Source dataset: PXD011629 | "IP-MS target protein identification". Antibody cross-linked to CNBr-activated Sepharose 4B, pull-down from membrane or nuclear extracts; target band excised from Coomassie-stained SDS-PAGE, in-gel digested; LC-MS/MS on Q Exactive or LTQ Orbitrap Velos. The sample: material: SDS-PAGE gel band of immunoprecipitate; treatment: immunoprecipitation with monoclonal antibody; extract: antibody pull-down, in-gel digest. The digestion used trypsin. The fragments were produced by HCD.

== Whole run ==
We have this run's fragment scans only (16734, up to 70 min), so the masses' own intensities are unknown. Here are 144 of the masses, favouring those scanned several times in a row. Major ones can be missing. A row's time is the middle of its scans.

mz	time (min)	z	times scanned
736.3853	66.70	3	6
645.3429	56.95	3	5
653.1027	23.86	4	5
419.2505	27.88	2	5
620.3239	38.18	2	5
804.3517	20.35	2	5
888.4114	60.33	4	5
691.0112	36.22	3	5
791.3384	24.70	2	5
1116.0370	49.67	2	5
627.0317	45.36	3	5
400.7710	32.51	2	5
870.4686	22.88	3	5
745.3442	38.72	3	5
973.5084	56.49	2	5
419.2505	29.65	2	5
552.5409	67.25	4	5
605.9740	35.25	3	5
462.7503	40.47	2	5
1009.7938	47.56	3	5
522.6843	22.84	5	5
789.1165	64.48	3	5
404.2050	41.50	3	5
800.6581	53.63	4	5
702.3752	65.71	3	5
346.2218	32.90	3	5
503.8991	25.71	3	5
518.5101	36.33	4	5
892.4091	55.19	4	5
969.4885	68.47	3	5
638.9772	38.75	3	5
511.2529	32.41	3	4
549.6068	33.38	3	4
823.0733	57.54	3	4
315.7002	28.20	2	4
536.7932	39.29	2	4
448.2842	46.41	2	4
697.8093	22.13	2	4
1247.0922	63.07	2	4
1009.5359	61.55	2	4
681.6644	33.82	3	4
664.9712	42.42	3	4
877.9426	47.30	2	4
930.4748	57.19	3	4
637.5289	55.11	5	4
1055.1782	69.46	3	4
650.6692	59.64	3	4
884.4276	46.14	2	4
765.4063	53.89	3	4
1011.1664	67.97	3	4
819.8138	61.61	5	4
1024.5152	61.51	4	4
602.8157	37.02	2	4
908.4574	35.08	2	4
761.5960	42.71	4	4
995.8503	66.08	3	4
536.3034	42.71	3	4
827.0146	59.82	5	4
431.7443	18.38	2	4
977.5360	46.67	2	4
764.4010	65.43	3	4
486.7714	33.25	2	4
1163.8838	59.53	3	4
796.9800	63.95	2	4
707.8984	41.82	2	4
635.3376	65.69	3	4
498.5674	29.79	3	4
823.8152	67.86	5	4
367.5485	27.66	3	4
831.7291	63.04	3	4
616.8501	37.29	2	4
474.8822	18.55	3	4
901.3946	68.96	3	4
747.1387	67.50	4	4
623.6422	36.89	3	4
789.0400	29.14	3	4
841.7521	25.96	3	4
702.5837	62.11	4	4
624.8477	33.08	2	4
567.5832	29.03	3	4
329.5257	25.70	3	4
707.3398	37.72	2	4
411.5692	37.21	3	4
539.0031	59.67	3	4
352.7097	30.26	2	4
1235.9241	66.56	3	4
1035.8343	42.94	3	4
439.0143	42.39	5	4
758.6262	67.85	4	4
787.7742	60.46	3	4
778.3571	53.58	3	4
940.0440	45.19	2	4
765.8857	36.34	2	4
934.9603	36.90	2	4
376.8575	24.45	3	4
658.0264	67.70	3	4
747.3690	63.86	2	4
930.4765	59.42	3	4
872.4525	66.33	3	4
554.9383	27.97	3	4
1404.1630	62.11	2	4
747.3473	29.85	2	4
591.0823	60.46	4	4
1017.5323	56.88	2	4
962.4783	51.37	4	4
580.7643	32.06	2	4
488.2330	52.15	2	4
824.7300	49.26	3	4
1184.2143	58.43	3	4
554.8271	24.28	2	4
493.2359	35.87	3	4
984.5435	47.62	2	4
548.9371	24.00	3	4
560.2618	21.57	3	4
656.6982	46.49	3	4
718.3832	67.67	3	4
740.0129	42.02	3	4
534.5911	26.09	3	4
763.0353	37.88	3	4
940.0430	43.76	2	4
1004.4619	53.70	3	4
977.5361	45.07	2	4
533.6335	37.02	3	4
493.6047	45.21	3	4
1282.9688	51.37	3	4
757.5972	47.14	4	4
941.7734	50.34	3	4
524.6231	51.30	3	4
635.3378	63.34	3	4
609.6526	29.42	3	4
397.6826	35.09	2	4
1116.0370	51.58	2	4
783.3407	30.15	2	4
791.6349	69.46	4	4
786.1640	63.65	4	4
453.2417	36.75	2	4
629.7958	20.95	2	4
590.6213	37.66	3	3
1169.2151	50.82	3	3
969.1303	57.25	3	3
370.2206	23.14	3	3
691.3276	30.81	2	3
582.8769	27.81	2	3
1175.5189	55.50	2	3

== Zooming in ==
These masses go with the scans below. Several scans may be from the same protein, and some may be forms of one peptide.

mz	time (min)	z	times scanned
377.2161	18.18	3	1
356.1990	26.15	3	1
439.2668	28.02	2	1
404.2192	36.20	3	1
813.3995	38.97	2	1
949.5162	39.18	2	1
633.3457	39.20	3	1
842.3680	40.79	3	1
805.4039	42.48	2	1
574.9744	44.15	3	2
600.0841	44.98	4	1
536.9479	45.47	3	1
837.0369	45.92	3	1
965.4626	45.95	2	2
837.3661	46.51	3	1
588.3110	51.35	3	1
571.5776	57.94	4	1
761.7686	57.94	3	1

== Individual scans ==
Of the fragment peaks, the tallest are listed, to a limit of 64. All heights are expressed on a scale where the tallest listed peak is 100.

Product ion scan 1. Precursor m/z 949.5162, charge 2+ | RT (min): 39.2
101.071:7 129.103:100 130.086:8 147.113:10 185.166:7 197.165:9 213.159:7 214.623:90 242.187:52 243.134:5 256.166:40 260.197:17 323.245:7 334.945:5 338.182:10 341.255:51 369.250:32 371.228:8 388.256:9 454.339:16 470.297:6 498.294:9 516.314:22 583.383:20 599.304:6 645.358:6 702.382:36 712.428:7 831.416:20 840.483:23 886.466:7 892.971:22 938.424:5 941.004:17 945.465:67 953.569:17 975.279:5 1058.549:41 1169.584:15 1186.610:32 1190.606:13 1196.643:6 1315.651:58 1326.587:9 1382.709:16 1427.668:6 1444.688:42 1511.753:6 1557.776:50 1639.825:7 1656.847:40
Peptide call: IKVLEEQINEGEQQLK
How sure: 99%
Protein: Sorting nexin-4 (SNX4, O95219, Homo sapiens)
Marked peaks:
ion	m/z
immonium Q	101.071
y1-H2O	129.103
y1-NH3	130.086
y1	147.113
internal-VL-CO	185.166
internal-VL	213.159
b2	242.187
internal-LE	243.134
y2	260.197
b3-H2O	323.245
b3	341.255
y3-NH3	371.228
y3	388.256
b4	454.339
internal-KVLE	470.297
y4	516.314
b5	583.383
y5	645.358
y6	702.382
b6	712.428
y7	831.416
b7	840.483
y15^2	892.971
precursor-NH3^2	941.004
y8	945.465
b8	953.569
y9	1058.549
y10-NH3	1169.584
y10	1186.610
b10	1196.643
y11	1315.651
b12	1382.709
y12-NH3	1427.668
y12	1444.688
y13	1557.776
y14-NH3	1639.825
y14	1656.847

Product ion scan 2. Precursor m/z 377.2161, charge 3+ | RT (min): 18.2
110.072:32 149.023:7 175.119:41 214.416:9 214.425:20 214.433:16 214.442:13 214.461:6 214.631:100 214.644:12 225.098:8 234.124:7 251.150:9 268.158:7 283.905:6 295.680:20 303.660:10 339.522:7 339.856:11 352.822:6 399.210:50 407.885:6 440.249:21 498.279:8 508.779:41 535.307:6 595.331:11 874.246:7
Peptide call: LHRQPVSHR
How sure: 99%
Protein: Protein mono-ADP-ribosyltransferase PARP9 (PARP9, Q8IXQ6, Homo sapiens)
Marked peaks:
ion	m/z
immonium H	110.072
y1	175.119
internal-SH	225.098
b2	251.150
b4^2	268.158
y8^3	339.522
y3	399.210
y7^2	440.249
y4	498.279
y8^2	508.779
b4	535.307
y5	595.331

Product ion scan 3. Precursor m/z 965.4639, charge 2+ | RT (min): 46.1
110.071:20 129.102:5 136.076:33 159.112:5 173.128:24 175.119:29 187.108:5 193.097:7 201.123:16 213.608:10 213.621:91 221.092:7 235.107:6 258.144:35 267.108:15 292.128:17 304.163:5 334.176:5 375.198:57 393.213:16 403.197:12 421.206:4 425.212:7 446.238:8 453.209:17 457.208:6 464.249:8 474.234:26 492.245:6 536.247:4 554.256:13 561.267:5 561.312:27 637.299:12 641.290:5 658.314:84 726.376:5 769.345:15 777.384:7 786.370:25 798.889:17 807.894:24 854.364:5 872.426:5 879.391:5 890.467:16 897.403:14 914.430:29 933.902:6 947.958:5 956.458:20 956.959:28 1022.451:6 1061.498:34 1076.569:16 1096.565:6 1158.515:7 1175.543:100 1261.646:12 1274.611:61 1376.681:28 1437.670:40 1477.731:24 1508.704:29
Peptide call: SVEHTDGQSVLTDSLWR
How sure: 99%
Protein: Sorting nexin-4 (SNX4, O95219, Homo sapiens)
Marked peaks:
ion	m/z
immonium H	110.071
a2	159.112
y1	175.119
b2	187.108
a4	425.212
b4	453.209
b5-H2O	536.247
b5	554.256
y4	561.312
y6	777.384
y14-H2O^2	798.889
y14^2	807.894
b8	854.364
y15^2	872.426
y7	890.467
precursor-H2O^2	956.458
precursor-NH3^2	956.959
b10-H2O	1022.451
y9	1076.569
y11	1261.646
y12	1376.681
y13	1477.731
Probable second peptide in the scan: SLGYAYVNFQQPADAER/2 at m/z 964.96, with b2 201.123, b3 258.144, y2 304.163, y3 375.198, b4 421.206, b5 492.245, y6 658.314, y7 786.370, y8 914.430, y9 1061.498, y10 1175.543, y11 1274.611, y12 1437.670, y13 1508.704

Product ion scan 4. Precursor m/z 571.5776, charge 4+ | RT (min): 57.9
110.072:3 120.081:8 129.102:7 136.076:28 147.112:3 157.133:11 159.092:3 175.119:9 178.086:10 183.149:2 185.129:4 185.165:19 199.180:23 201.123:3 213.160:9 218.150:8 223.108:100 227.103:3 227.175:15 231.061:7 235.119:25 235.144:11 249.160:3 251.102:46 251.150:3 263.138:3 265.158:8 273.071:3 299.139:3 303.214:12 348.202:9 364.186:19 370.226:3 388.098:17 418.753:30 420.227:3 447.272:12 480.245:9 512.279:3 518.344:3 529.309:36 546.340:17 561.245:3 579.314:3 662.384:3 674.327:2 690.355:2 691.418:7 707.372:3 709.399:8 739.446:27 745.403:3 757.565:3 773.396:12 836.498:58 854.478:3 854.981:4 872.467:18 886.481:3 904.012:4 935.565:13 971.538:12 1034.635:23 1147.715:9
Peptide call: SYLLVYYPHIVVPPLPEKR
How sure: 99%
Protein: Sorting nexin-4 (SNX4, O95219, Homo sapiens)
Marked peaks:
ion	m/z
immonium H	110.072
immonium Y	136.076
y1	175.119
internal-LV-CO	185.165
internal-LL-CO	199.180
internal-LV	213.160
a2	223.108
internal-PE	227.103
internal-LL	227.175
internal-PH	235.119
internal-VY-CO	235.144
b2	251.102
internal-HI	251.150
internal-VY	263.138
y4^2	265.158
y2	303.214
internal-PHI	348.202
b3	364.186
y6^2	370.226
y7^2	418.753
internal-PHIV	447.272
y4-NH3	512.279
y4	529.309
internal-PHIVV	546.340
internal-YYPH	561.245
internal-PPLPEK	662.384
y12^2	691.418
y6	739.446
y7	836.498
y14^2	854.478
y14^2 M+1	854.981
y15^2	904.012
y8	935.565
y9	1034.635
y10	1147.715

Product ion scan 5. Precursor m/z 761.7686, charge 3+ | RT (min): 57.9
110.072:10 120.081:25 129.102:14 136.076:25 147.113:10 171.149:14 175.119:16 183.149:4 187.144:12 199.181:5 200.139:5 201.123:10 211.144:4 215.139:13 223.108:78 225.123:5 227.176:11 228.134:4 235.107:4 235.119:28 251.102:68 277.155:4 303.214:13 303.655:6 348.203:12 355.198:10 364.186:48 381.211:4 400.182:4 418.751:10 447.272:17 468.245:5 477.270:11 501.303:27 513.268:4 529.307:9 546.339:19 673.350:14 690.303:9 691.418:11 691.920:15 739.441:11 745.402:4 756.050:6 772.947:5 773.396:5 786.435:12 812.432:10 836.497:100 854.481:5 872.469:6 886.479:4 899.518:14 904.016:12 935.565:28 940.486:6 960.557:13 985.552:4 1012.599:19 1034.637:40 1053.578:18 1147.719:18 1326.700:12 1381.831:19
Same neutral mass as scan 4, in a different charge state and at about the same time. Shared peaks include scan 4's y7, y7^2, y8, y9, y10, y12^2, y14^2 and y15^2.
Peptide call: SYLLVYYPHIVVPPLPEKR
How sure: 99%
Protein: Sorting nexin-4 (SNX4, O95219, Homo sapiens)
Marked peaks:
ion	m/z
immonium H	110.072
immonium Y	136.076
y1	175.119
internal-PL-CO	183.149
internal-LL-CO	199.181
internal-PL	211.144
a2	223.108
internal-LL	227.176
internal-PH	235.119
b2	251.102
internal-YL	277.155
y2	303.214
internal-PHI	348.203
internal-PEK	355.198
b3	364.186
y7^2	418.751
internal-PHIV	447.272
b4	477.270
y4	529.307
internal-PHIVV	546.339
y12^2	691.418
y12^2 M+1	691.920
y6	739.441
y13^2	772.947
y7	836.497
y14^2	854.481
y15^2	904.016
y8	935.565
y16^2	960.557
y9	1034.637
y10	1147.719
y12	1381.831

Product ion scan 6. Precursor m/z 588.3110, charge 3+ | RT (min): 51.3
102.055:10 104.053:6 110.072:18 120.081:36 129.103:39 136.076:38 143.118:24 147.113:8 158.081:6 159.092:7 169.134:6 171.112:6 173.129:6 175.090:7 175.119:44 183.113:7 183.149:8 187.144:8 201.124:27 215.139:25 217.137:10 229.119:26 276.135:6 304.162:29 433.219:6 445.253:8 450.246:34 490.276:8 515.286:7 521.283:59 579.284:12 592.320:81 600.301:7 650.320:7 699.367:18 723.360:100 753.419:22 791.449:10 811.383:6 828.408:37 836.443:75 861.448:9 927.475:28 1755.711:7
Peptide call: VEKIDNEVLMAAFQR
How sure: 99%
Protein: Protein mono-ADP-ribosyltransferase PARP9 (PARP9, Q8IXQ6, Homo sapiens)
Marked peaks:
ion	m/z
immonium E	102.055
immonium M	104.053
immonium F	120.081
y1	175.119
a2	201.124
b2	229.119
internal-FQ	276.135
y3-NH3	433.219
y3	450.246
y4	521.283
y5	592.320
b6	699.367
y6	723.360
b7-NH3	811.383
b7	828.408
y7	836.443
b8	927.475

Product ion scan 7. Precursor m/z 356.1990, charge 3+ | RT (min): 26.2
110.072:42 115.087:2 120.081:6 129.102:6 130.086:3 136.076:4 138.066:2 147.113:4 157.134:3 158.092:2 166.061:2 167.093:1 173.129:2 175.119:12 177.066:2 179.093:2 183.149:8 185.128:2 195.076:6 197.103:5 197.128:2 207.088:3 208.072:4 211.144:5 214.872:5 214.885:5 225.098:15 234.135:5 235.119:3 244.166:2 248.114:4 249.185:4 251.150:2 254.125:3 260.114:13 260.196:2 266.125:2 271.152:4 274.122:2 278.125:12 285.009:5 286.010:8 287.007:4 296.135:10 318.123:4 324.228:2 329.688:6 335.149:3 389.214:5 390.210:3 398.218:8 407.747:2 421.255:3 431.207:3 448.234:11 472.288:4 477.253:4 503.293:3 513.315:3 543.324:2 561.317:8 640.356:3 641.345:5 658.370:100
Peptide call: IASHPILC(cam)R
How sure: 99%
Protein: Sorting nexin-4 (SNX4, O95219, Homo sapiens)
Marked peaks:
ion	m/z
immonium H	110.072
a2	157.134
y1-NH3	158.092
y1	175.119
internal-PI-CO	183.149
b2	185.128
internal-SH-CO	197.103
internal-SH-H2O	207.088
internal-PI	211.144
internal-SH	225.098
internal-HP	235.119
a3	244.166
internal-LC(cam)	274.122
internal-ASH-H2O	278.125
internal-ASH	296.135
y2-NH3	318.123
internal-PIL	324.228
y5^2	329.688
y2	335.149
y6^2	398.218
y3-NH3	431.207
y3	448.234
y8^2	477.253
y4	561.317
y5-NH3	641.345
y5	658.370

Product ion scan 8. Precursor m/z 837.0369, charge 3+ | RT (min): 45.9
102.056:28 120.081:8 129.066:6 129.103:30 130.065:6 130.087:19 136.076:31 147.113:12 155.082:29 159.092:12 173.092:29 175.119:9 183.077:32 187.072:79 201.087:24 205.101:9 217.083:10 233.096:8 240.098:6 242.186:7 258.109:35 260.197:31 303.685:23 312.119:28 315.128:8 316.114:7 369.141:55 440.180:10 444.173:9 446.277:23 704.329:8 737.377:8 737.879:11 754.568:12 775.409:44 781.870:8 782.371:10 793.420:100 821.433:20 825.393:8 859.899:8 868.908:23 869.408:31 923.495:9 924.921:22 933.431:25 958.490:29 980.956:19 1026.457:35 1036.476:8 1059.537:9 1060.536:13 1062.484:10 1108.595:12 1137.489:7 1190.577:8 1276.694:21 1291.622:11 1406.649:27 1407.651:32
Peptide call: EAEGAGEESSGVDTMTHNNFWLK
How sure: 99%
Protein: Sorting nexin-4 (SNX4, O95219, Homo sapiens)
Marked peaks:
ion	m/z
a1	102.056
immonium F	120.081
internal-GA	129.066
y1-H2O	129.103
y1-NH3	130.087
y1	147.113
immonium W	159.092
a2	173.092
b2-H2O	183.077
internal-EG	187.072
b2	201.087
internal-TM-CO	205.101
internal-ES	217.083
internal-TM	233.096
internal-AEG-H2O	240.098
y2-H2O	242.186
internal-AEG	258.109
y2	260.197
b3-H2O	312.119
internal-EGAG	315.128
internal-GEE	316.114
b4-H2O	369.141
b5-H2O	440.180
y3	446.277
y13^2	781.870
y13^2 M+1	782.371
y6	821.433
y14^2	825.393
y15-H2O^2	859.899
y15^2	868.908
y15^2 M+1	869.408
y16-NH3^2	924.921
y16^2	933.431
y7	958.490
y18^2	1026.457
y8	1059.537
y9	1190.577
y10	1291.622
y11	1406.649
y11 M+1	1407.651

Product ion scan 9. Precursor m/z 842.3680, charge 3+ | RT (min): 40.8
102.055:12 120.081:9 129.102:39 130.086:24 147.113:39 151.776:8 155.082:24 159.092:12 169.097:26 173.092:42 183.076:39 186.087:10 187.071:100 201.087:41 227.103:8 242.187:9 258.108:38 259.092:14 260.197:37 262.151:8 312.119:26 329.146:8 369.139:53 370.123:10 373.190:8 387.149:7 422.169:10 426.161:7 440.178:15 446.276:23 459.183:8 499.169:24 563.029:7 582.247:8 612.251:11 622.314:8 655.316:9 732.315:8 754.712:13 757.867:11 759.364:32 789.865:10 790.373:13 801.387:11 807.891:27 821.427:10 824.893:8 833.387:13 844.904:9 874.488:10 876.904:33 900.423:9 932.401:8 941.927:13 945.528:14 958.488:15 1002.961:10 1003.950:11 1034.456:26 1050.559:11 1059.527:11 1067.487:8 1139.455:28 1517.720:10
Compared with scan 8, this peptide measures about 15.99 Da heavier. The peaks in common include scan 8's b2, y1, y2, y3, y6, y7 and y8. Shifted by that mass, divided by the ion's charge: that scan's y13^2 to 789.865, y14^2 to 833.387, y15^2 to 876.904, y18^2 to 1034.456.
Peptide call: EAEGAGEESSGVDTM(ox)THNNFWLK
How sure: 99%
Protein: Sorting nexin-4 (SNX4, O95219, Homo sapiens)
Marked peaks:
ion	m/z
a1	102.055
immonium F	120.081
y1-H2O	129.102
y1-NH3	130.086
y1	147.113
immonium W	159.092
a2	173.092
b2-H2O	183.076
internal-GAG	186.087
internal-EG	187.071
b2	201.087
y2-H2O	242.187
internal-AEG	258.108
internal-EE	259.092
y2	260.197
b3-H2O	312.119
internal-AEGA	329.146
b4-H2O	369.139
b4	387.149
b5-H2O	440.178
y3	446.276
y13-CH4SO^2	757.867
y13^2	789.865
y13^2 M+1	790.373
y14-CH4SO^2	801.387
y6	821.427
y14^2	833.387
y15-CH4SO^2	844.904
y15^2	876.904
y7	958.488
y18^2	1034.456
y8	1059.527

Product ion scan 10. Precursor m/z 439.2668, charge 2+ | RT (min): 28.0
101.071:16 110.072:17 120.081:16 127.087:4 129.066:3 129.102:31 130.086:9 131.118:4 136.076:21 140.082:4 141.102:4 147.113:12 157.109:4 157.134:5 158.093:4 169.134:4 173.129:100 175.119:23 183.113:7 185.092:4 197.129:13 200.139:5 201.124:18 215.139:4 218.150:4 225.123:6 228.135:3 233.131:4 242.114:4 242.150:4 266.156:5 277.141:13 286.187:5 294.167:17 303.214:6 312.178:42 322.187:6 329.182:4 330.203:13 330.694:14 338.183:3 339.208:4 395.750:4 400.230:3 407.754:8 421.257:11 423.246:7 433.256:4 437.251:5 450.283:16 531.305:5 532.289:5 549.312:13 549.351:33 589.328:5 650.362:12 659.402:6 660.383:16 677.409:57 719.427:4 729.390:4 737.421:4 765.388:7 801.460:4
Peptide call: SLQVFRK
How sure: 98%
Protein: Protein mono-ADP-ribosyltransferase PARP9 (PARP9, Q8IXQ6, Homo sapiens)
Marked peaks:
ion	m/z
immonium Q	101.071
immonium F	120.081
y1-H2O	129.102
y1-NH3	130.086
y1	147.113
a2	173.129
b2-H2O	183.113
internal-QV-CO	200.139
b2	201.124
internal-QV	228.135
internal-LQ	242.150
y2-NH3	286.187
y2	303.214
b3	329.182
y5-NH3^2	330.694
y5^2	339.208
y6^2	395.750
y3-NH3	433.256
y3	450.283
internal-QVFR	531.305
y4	549.351
y5-NH3	660.383
y5	677.409

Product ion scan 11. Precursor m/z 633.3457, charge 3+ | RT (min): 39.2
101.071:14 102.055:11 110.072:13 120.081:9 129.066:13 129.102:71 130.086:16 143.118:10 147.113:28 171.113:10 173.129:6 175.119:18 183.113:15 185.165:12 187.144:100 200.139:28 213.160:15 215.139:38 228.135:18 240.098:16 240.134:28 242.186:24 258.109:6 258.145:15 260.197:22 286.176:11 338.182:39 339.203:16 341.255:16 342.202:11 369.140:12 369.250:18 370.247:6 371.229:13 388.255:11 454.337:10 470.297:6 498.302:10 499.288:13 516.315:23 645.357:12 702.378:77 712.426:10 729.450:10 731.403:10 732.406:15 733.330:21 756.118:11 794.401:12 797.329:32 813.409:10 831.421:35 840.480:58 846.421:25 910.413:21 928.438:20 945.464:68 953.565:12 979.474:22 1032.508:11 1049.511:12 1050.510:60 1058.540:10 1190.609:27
Same neutral mass as scan 1, in a different charge state and at about the same time. The peaks in common include scan 1's y2, y3, y4, y5, y6, y7, y8 and y9.
Peptide call: IKVLEEQINEGEQQLK
How sure: 99%
Protein: Sorting nexin-4 (SNX4, O95219, Homo sapiens)
Marked peaks:
ion	m/z
immonium Q	101.071
immonium E	102.055
y1-H2O	129.102
y1-NH3	130.086
y1	147.113
b2	242.186
y2	260.197
b3	341.255
internal-VLE	342.202
y3-H2O	370.247
y3-NH3	371.229
y3	388.255
b4	454.337
internal-KVLE	470.297
y4-H2O	498.302
y4-NH3	499.288
y4	516.315
y5	645.357
y6	702.378
b6	712.426
y7-H2O	813.409
y7	831.421
b7	840.480
y8-NH3	928.438
y8	945.464
b8	953.565
y9	1058.540

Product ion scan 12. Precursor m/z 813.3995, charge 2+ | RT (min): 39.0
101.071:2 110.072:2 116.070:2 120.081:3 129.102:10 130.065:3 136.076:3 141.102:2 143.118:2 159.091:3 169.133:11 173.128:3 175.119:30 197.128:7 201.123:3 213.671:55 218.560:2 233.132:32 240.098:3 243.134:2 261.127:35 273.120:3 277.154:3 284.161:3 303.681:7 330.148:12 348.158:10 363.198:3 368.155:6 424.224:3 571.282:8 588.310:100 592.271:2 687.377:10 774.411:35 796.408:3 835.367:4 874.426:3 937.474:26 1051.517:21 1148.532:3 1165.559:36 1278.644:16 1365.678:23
Peptide call: M(ox)LSLNNYSVPQSTR
How sure: 99%
Protein: Protein mono-ADP-ribosyltransferase PARP9 (PARP9, Q8IXQ6, Homo sapiens)
Marked peaks:
ion	m/z
immonium Q	101.071
immonium Y	136.076
internal-LS-CO	173.128
y1	175.119
b2-CH4SO	197.128
internal-LS	201.123
a2	233.132
b2	261.127
b3-CH4SO	284.161
b3-H2O	330.148
b3	348.158
y3	363.198
y5-NH3	571.282
y5	588.310
y6	687.377
y7	774.411
b7-NH3	835.367
y8	937.474
y9	1051.517
y10-NH3	1148.532
y10	1165.559
y11	1278.644
y12	1365.678

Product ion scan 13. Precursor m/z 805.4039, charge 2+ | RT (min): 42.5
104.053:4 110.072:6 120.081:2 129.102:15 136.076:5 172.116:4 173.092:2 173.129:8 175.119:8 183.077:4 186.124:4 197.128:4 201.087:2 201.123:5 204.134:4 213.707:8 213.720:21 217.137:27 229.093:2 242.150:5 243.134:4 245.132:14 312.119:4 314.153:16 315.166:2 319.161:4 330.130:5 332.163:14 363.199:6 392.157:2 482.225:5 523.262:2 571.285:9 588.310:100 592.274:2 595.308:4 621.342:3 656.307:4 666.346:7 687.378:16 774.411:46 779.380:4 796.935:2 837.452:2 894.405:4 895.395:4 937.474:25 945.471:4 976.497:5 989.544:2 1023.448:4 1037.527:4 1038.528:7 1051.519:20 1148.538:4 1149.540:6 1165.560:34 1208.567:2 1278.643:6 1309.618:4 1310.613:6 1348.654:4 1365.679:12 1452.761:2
Relative to scan 12, the neutral mass is about 15.99 Da lighter. Recurring here: scan 12's y5, y6, y7, y8, y9, y10, y11 and y12. Moved by the same mass: that scan's b2 to 245.132, b3 to 332.163.
Peptide call: MLSLNNYSVPQSTR
How sure: 99%
Protein: Protein mono-ADP-ribosyltransferase PARP9 (PARP9, Q8IXQ6, Homo sapiens)
Marked peaks:
ion	m/z
immonium M	104.053
immonium Y	136.076
internal-LS-CO	173.129
y1	175.119
internal-VP	197.128
internal-LS	201.123
a2	217.137
internal-NN	229.093
b2	245.132
b3-H2O	314.153
internal-SLN	315.166
b3	332.163
y3	363.199
internal-NNY	392.157
y5-NH3	571.285
y5	588.310
b6-NH3	656.307
y6	687.378
y7	774.411
y8	937.474
y9	1051.519
y10-NH3	1148.538
y10-NH3 M+1	1149.540
y10	1165.560
y11	1278.643
y12-NH3	1348.654
y12	1365.679
Probable second peptide in the scan: QLFHPEQLITGKEDAANNYAR/3 at m/z 805.74, with b2 242.150, y4 523.262, y7 779.380, y8 894.405, y9 1023.448, y11 1208.567, y12 1309.618

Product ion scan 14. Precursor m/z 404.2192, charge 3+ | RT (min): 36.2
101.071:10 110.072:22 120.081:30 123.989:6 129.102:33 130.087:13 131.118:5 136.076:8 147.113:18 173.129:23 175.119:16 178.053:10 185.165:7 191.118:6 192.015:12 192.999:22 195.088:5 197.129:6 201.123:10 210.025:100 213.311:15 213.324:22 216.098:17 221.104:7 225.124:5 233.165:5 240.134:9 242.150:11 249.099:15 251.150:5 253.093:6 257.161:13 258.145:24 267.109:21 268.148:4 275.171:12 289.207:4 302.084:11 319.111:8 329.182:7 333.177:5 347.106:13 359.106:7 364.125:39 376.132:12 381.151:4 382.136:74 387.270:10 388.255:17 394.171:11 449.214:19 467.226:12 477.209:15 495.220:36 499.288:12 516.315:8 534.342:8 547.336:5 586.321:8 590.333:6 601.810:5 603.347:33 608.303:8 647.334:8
Peptide call: EHDILSQLQK
How sure: 99%
Protein: Protein mono-ADP-ribosyltransferase PARP9 (PARP9, Q8IXQ6, Homo sapiens)
Marked peaks:
ion	m/z
immonium Q	101.071
immonium H	110.072
y1-H2O	129.102
y1-NH3	130.087
y1	147.113
b2-H2O	249.099
y2-H2O	257.161
y2-NH3	258.145
b2	267.109
y2	275.171
internal-LSQ	329.182
b3-H2O	364.125
b3	382.136
y3	388.255
a4	467.226
b4-H2O	477.209
b4	495.220
y4-NH3	499.288
y4	516.315
y5-NH3	586.321
y5	603.347
b5	608.303

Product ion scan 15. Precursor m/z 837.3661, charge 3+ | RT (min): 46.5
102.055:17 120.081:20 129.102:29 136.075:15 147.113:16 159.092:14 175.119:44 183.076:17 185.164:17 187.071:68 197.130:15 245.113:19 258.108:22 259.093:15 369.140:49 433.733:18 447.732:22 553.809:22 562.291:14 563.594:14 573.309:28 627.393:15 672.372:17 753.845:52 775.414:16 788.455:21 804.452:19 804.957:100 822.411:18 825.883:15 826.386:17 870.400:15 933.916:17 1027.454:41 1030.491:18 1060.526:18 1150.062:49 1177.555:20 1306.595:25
Peptide call: EAEGAGEESSGVDTMTHNN(deam)FWLK
How sure: 45%
Close rivals: EAEGAGEESSGVDTMTHN(deam)NFWLK, probability 40%
Protein: Sorting nexin-4 (SNX4, O95219, Homo sapiens)
Marked peaks (best match):
ion	m/z
a1	102.055
immonium F	120.081
y1-H2O	129.102
y1	147.113
immonium W	159.092
b2-H2O	183.076
internal-AEG	258.108
b4-H2O	369.140
y12^2	753.845
y6	822.411
y14^2	825.883
y14^2 M+1	826.386
y16^2	933.916
y8	1060.526

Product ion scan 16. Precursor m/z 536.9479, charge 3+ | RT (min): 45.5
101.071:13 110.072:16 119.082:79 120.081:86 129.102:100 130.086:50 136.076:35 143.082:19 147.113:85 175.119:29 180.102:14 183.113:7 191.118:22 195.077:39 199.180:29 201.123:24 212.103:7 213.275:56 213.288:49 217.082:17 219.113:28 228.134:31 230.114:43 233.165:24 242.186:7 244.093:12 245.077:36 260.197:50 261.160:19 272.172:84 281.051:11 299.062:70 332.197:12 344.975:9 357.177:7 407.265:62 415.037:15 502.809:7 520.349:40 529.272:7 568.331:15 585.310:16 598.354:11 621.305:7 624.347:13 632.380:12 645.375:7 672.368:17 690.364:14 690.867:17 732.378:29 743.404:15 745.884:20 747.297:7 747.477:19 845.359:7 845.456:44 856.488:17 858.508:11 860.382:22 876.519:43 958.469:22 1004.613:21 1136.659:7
Peptide call: TQDEMKENIIFLK
How sure: 99%
Protein: Protein mono-ADP-ribosyltransferase PARP9 (PARP9, Q8IXQ6, Homo sapiens)
Marked peaks:
ion	m/z
immonium Q	101.071
immonium F	120.081
y1-H2O	129.102
y1-NH3	130.086
y1	147.113
b2-H2O	212.103
b2	230.114
y2-H2O	242.186
y2	260.197
internal-ENI	357.177
y3	407.265
y8^2	502.809
y4	520.349
y9^2	568.331
y11^2	690.364
y11^2 M+1	690.867
y12-NH3^2	745.884
y6	747.477
y7-H2O	858.508
y7	876.519
y8	1004.613

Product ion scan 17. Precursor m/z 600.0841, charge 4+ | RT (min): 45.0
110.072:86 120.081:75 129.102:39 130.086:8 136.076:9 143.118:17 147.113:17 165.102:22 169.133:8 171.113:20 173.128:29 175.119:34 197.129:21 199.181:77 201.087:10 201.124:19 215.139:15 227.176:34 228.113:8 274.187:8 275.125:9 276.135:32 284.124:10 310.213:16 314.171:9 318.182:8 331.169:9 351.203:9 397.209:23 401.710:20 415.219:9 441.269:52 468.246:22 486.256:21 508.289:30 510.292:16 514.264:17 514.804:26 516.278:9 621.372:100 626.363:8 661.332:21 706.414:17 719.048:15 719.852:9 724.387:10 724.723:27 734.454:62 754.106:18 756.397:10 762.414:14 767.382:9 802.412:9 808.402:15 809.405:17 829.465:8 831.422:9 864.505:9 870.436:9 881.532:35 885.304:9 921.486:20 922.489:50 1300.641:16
Peptide call: ILSLQNHHIIENNHILYLGR
How sure: 90%
Protein: Protein mono-ADP-ribosyltransferase PARP9 (PARP9, Q8IXQ6, Homo sapiens)
Marked peaks:
ion	m/z
immonium H	110.072
immonium Y	136.076
y1	175.119
a2	199.181
b2	227.176
y4	508.289
y5	621.372
y18^3	724.387
y6	734.454

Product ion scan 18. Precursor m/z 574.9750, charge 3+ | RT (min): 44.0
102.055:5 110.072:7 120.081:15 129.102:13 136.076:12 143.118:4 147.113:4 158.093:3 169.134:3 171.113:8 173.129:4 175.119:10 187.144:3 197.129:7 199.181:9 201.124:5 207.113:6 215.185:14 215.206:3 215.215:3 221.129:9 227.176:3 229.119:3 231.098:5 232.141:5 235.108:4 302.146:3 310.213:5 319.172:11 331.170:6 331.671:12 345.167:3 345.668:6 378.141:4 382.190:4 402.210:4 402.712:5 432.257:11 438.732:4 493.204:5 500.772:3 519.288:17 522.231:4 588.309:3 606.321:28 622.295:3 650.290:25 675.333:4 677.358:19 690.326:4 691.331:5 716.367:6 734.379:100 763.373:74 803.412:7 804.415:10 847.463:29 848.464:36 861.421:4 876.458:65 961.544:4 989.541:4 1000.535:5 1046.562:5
Peptide call: YRSDGALLLGASSLSGR
How sure: 99%
Protein: Methylosome protein WDR77 (WDR77, Q9BQA1, Homo sapiens)
Marked peaks:
ion	m/z
immonium Y	136.076
internal-LG-CO	143.118
y1-NH3	158.093
internal-LG	171.113
internal-SL-CO	173.129
y1	175.119
internal-LL-CO	199.181
internal-SL	201.124
internal-LL	227.176
y2	232.141
y3-NH3	302.146
y3	319.172
b7^2	382.190
y4	432.257
b8^2	438.732
y5	519.288
b4	522.231
y6-H2O	588.309
y6	606.321
a6	622.295
b6	650.290
y7	677.358
y8-H2O	716.367
y8	734.379
b7	763.373
y9	847.463
a8	848.464
b8	876.458
a9	961.544
b9	989.541
b10	1046.562

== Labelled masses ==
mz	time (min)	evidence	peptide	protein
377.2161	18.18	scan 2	LHRQPVSHR	PARP9
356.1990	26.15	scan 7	IASHPILC(cam)R	SNX4
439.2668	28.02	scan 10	SLQVFRK	PARP9
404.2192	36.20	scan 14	EHDILSQLQK	PARP9
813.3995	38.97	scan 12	M(ox)LSLNNYSVPQSTR	PARP9
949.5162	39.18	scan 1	IKVLEEQINEGEQQLK	SNX4
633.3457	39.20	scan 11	IKVLEEQINEGEQQLK	SNX4
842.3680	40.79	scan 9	EAEGAGEESSGVDTM(ox)THNNFWLK	SNX4
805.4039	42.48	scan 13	MLSLNNYSVPQSTR	PARP9
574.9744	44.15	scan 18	YRSDGALLLGASSLSGR	WDR77
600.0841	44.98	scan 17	ILSLQNHHIIENNHILYLGR	PARP9
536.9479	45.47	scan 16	TQDEMKENIIFLK	PARP9
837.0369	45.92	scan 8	EAEGAGEESSGVDTMTHNNFWLK	SNX4
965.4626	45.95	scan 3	SVEHTDGQSVLTDSLWR	SNX4
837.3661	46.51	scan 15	EAEGAGEESSGVDTMTHNN(deam)FWLK (site uncertain)	SNX4
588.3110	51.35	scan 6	VEKIDNEVLMAAFQR	PARP9
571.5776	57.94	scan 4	SYLLVYYPHIVVPPLPEKR	SNX4
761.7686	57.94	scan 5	SYLLVYYPHIVVPPLPEKR	SNX4

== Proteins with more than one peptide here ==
- Scans 1, 3, 4, 5, 7, 8, 9, 11 and 15: 5 peptides of Sorting nexin-4 (SNX4, O95219, Homo sapiens). These scans cover residues 34-56, 89-105, 115-133, 165-173 and 375-390 of its 450 residues.
- Scans 2, 6, 10, 12, 13, 14, 16 and 17: 7 peptides of Protein mono-ADP-ribosyltransferase PARP9 (PARP9, Q8IXQ6, Homo sapiens). These scans cover residues 106-112, 489-502, 537-556, 558-567, 633-645, 671-685 and 694-702 of its 854 residues.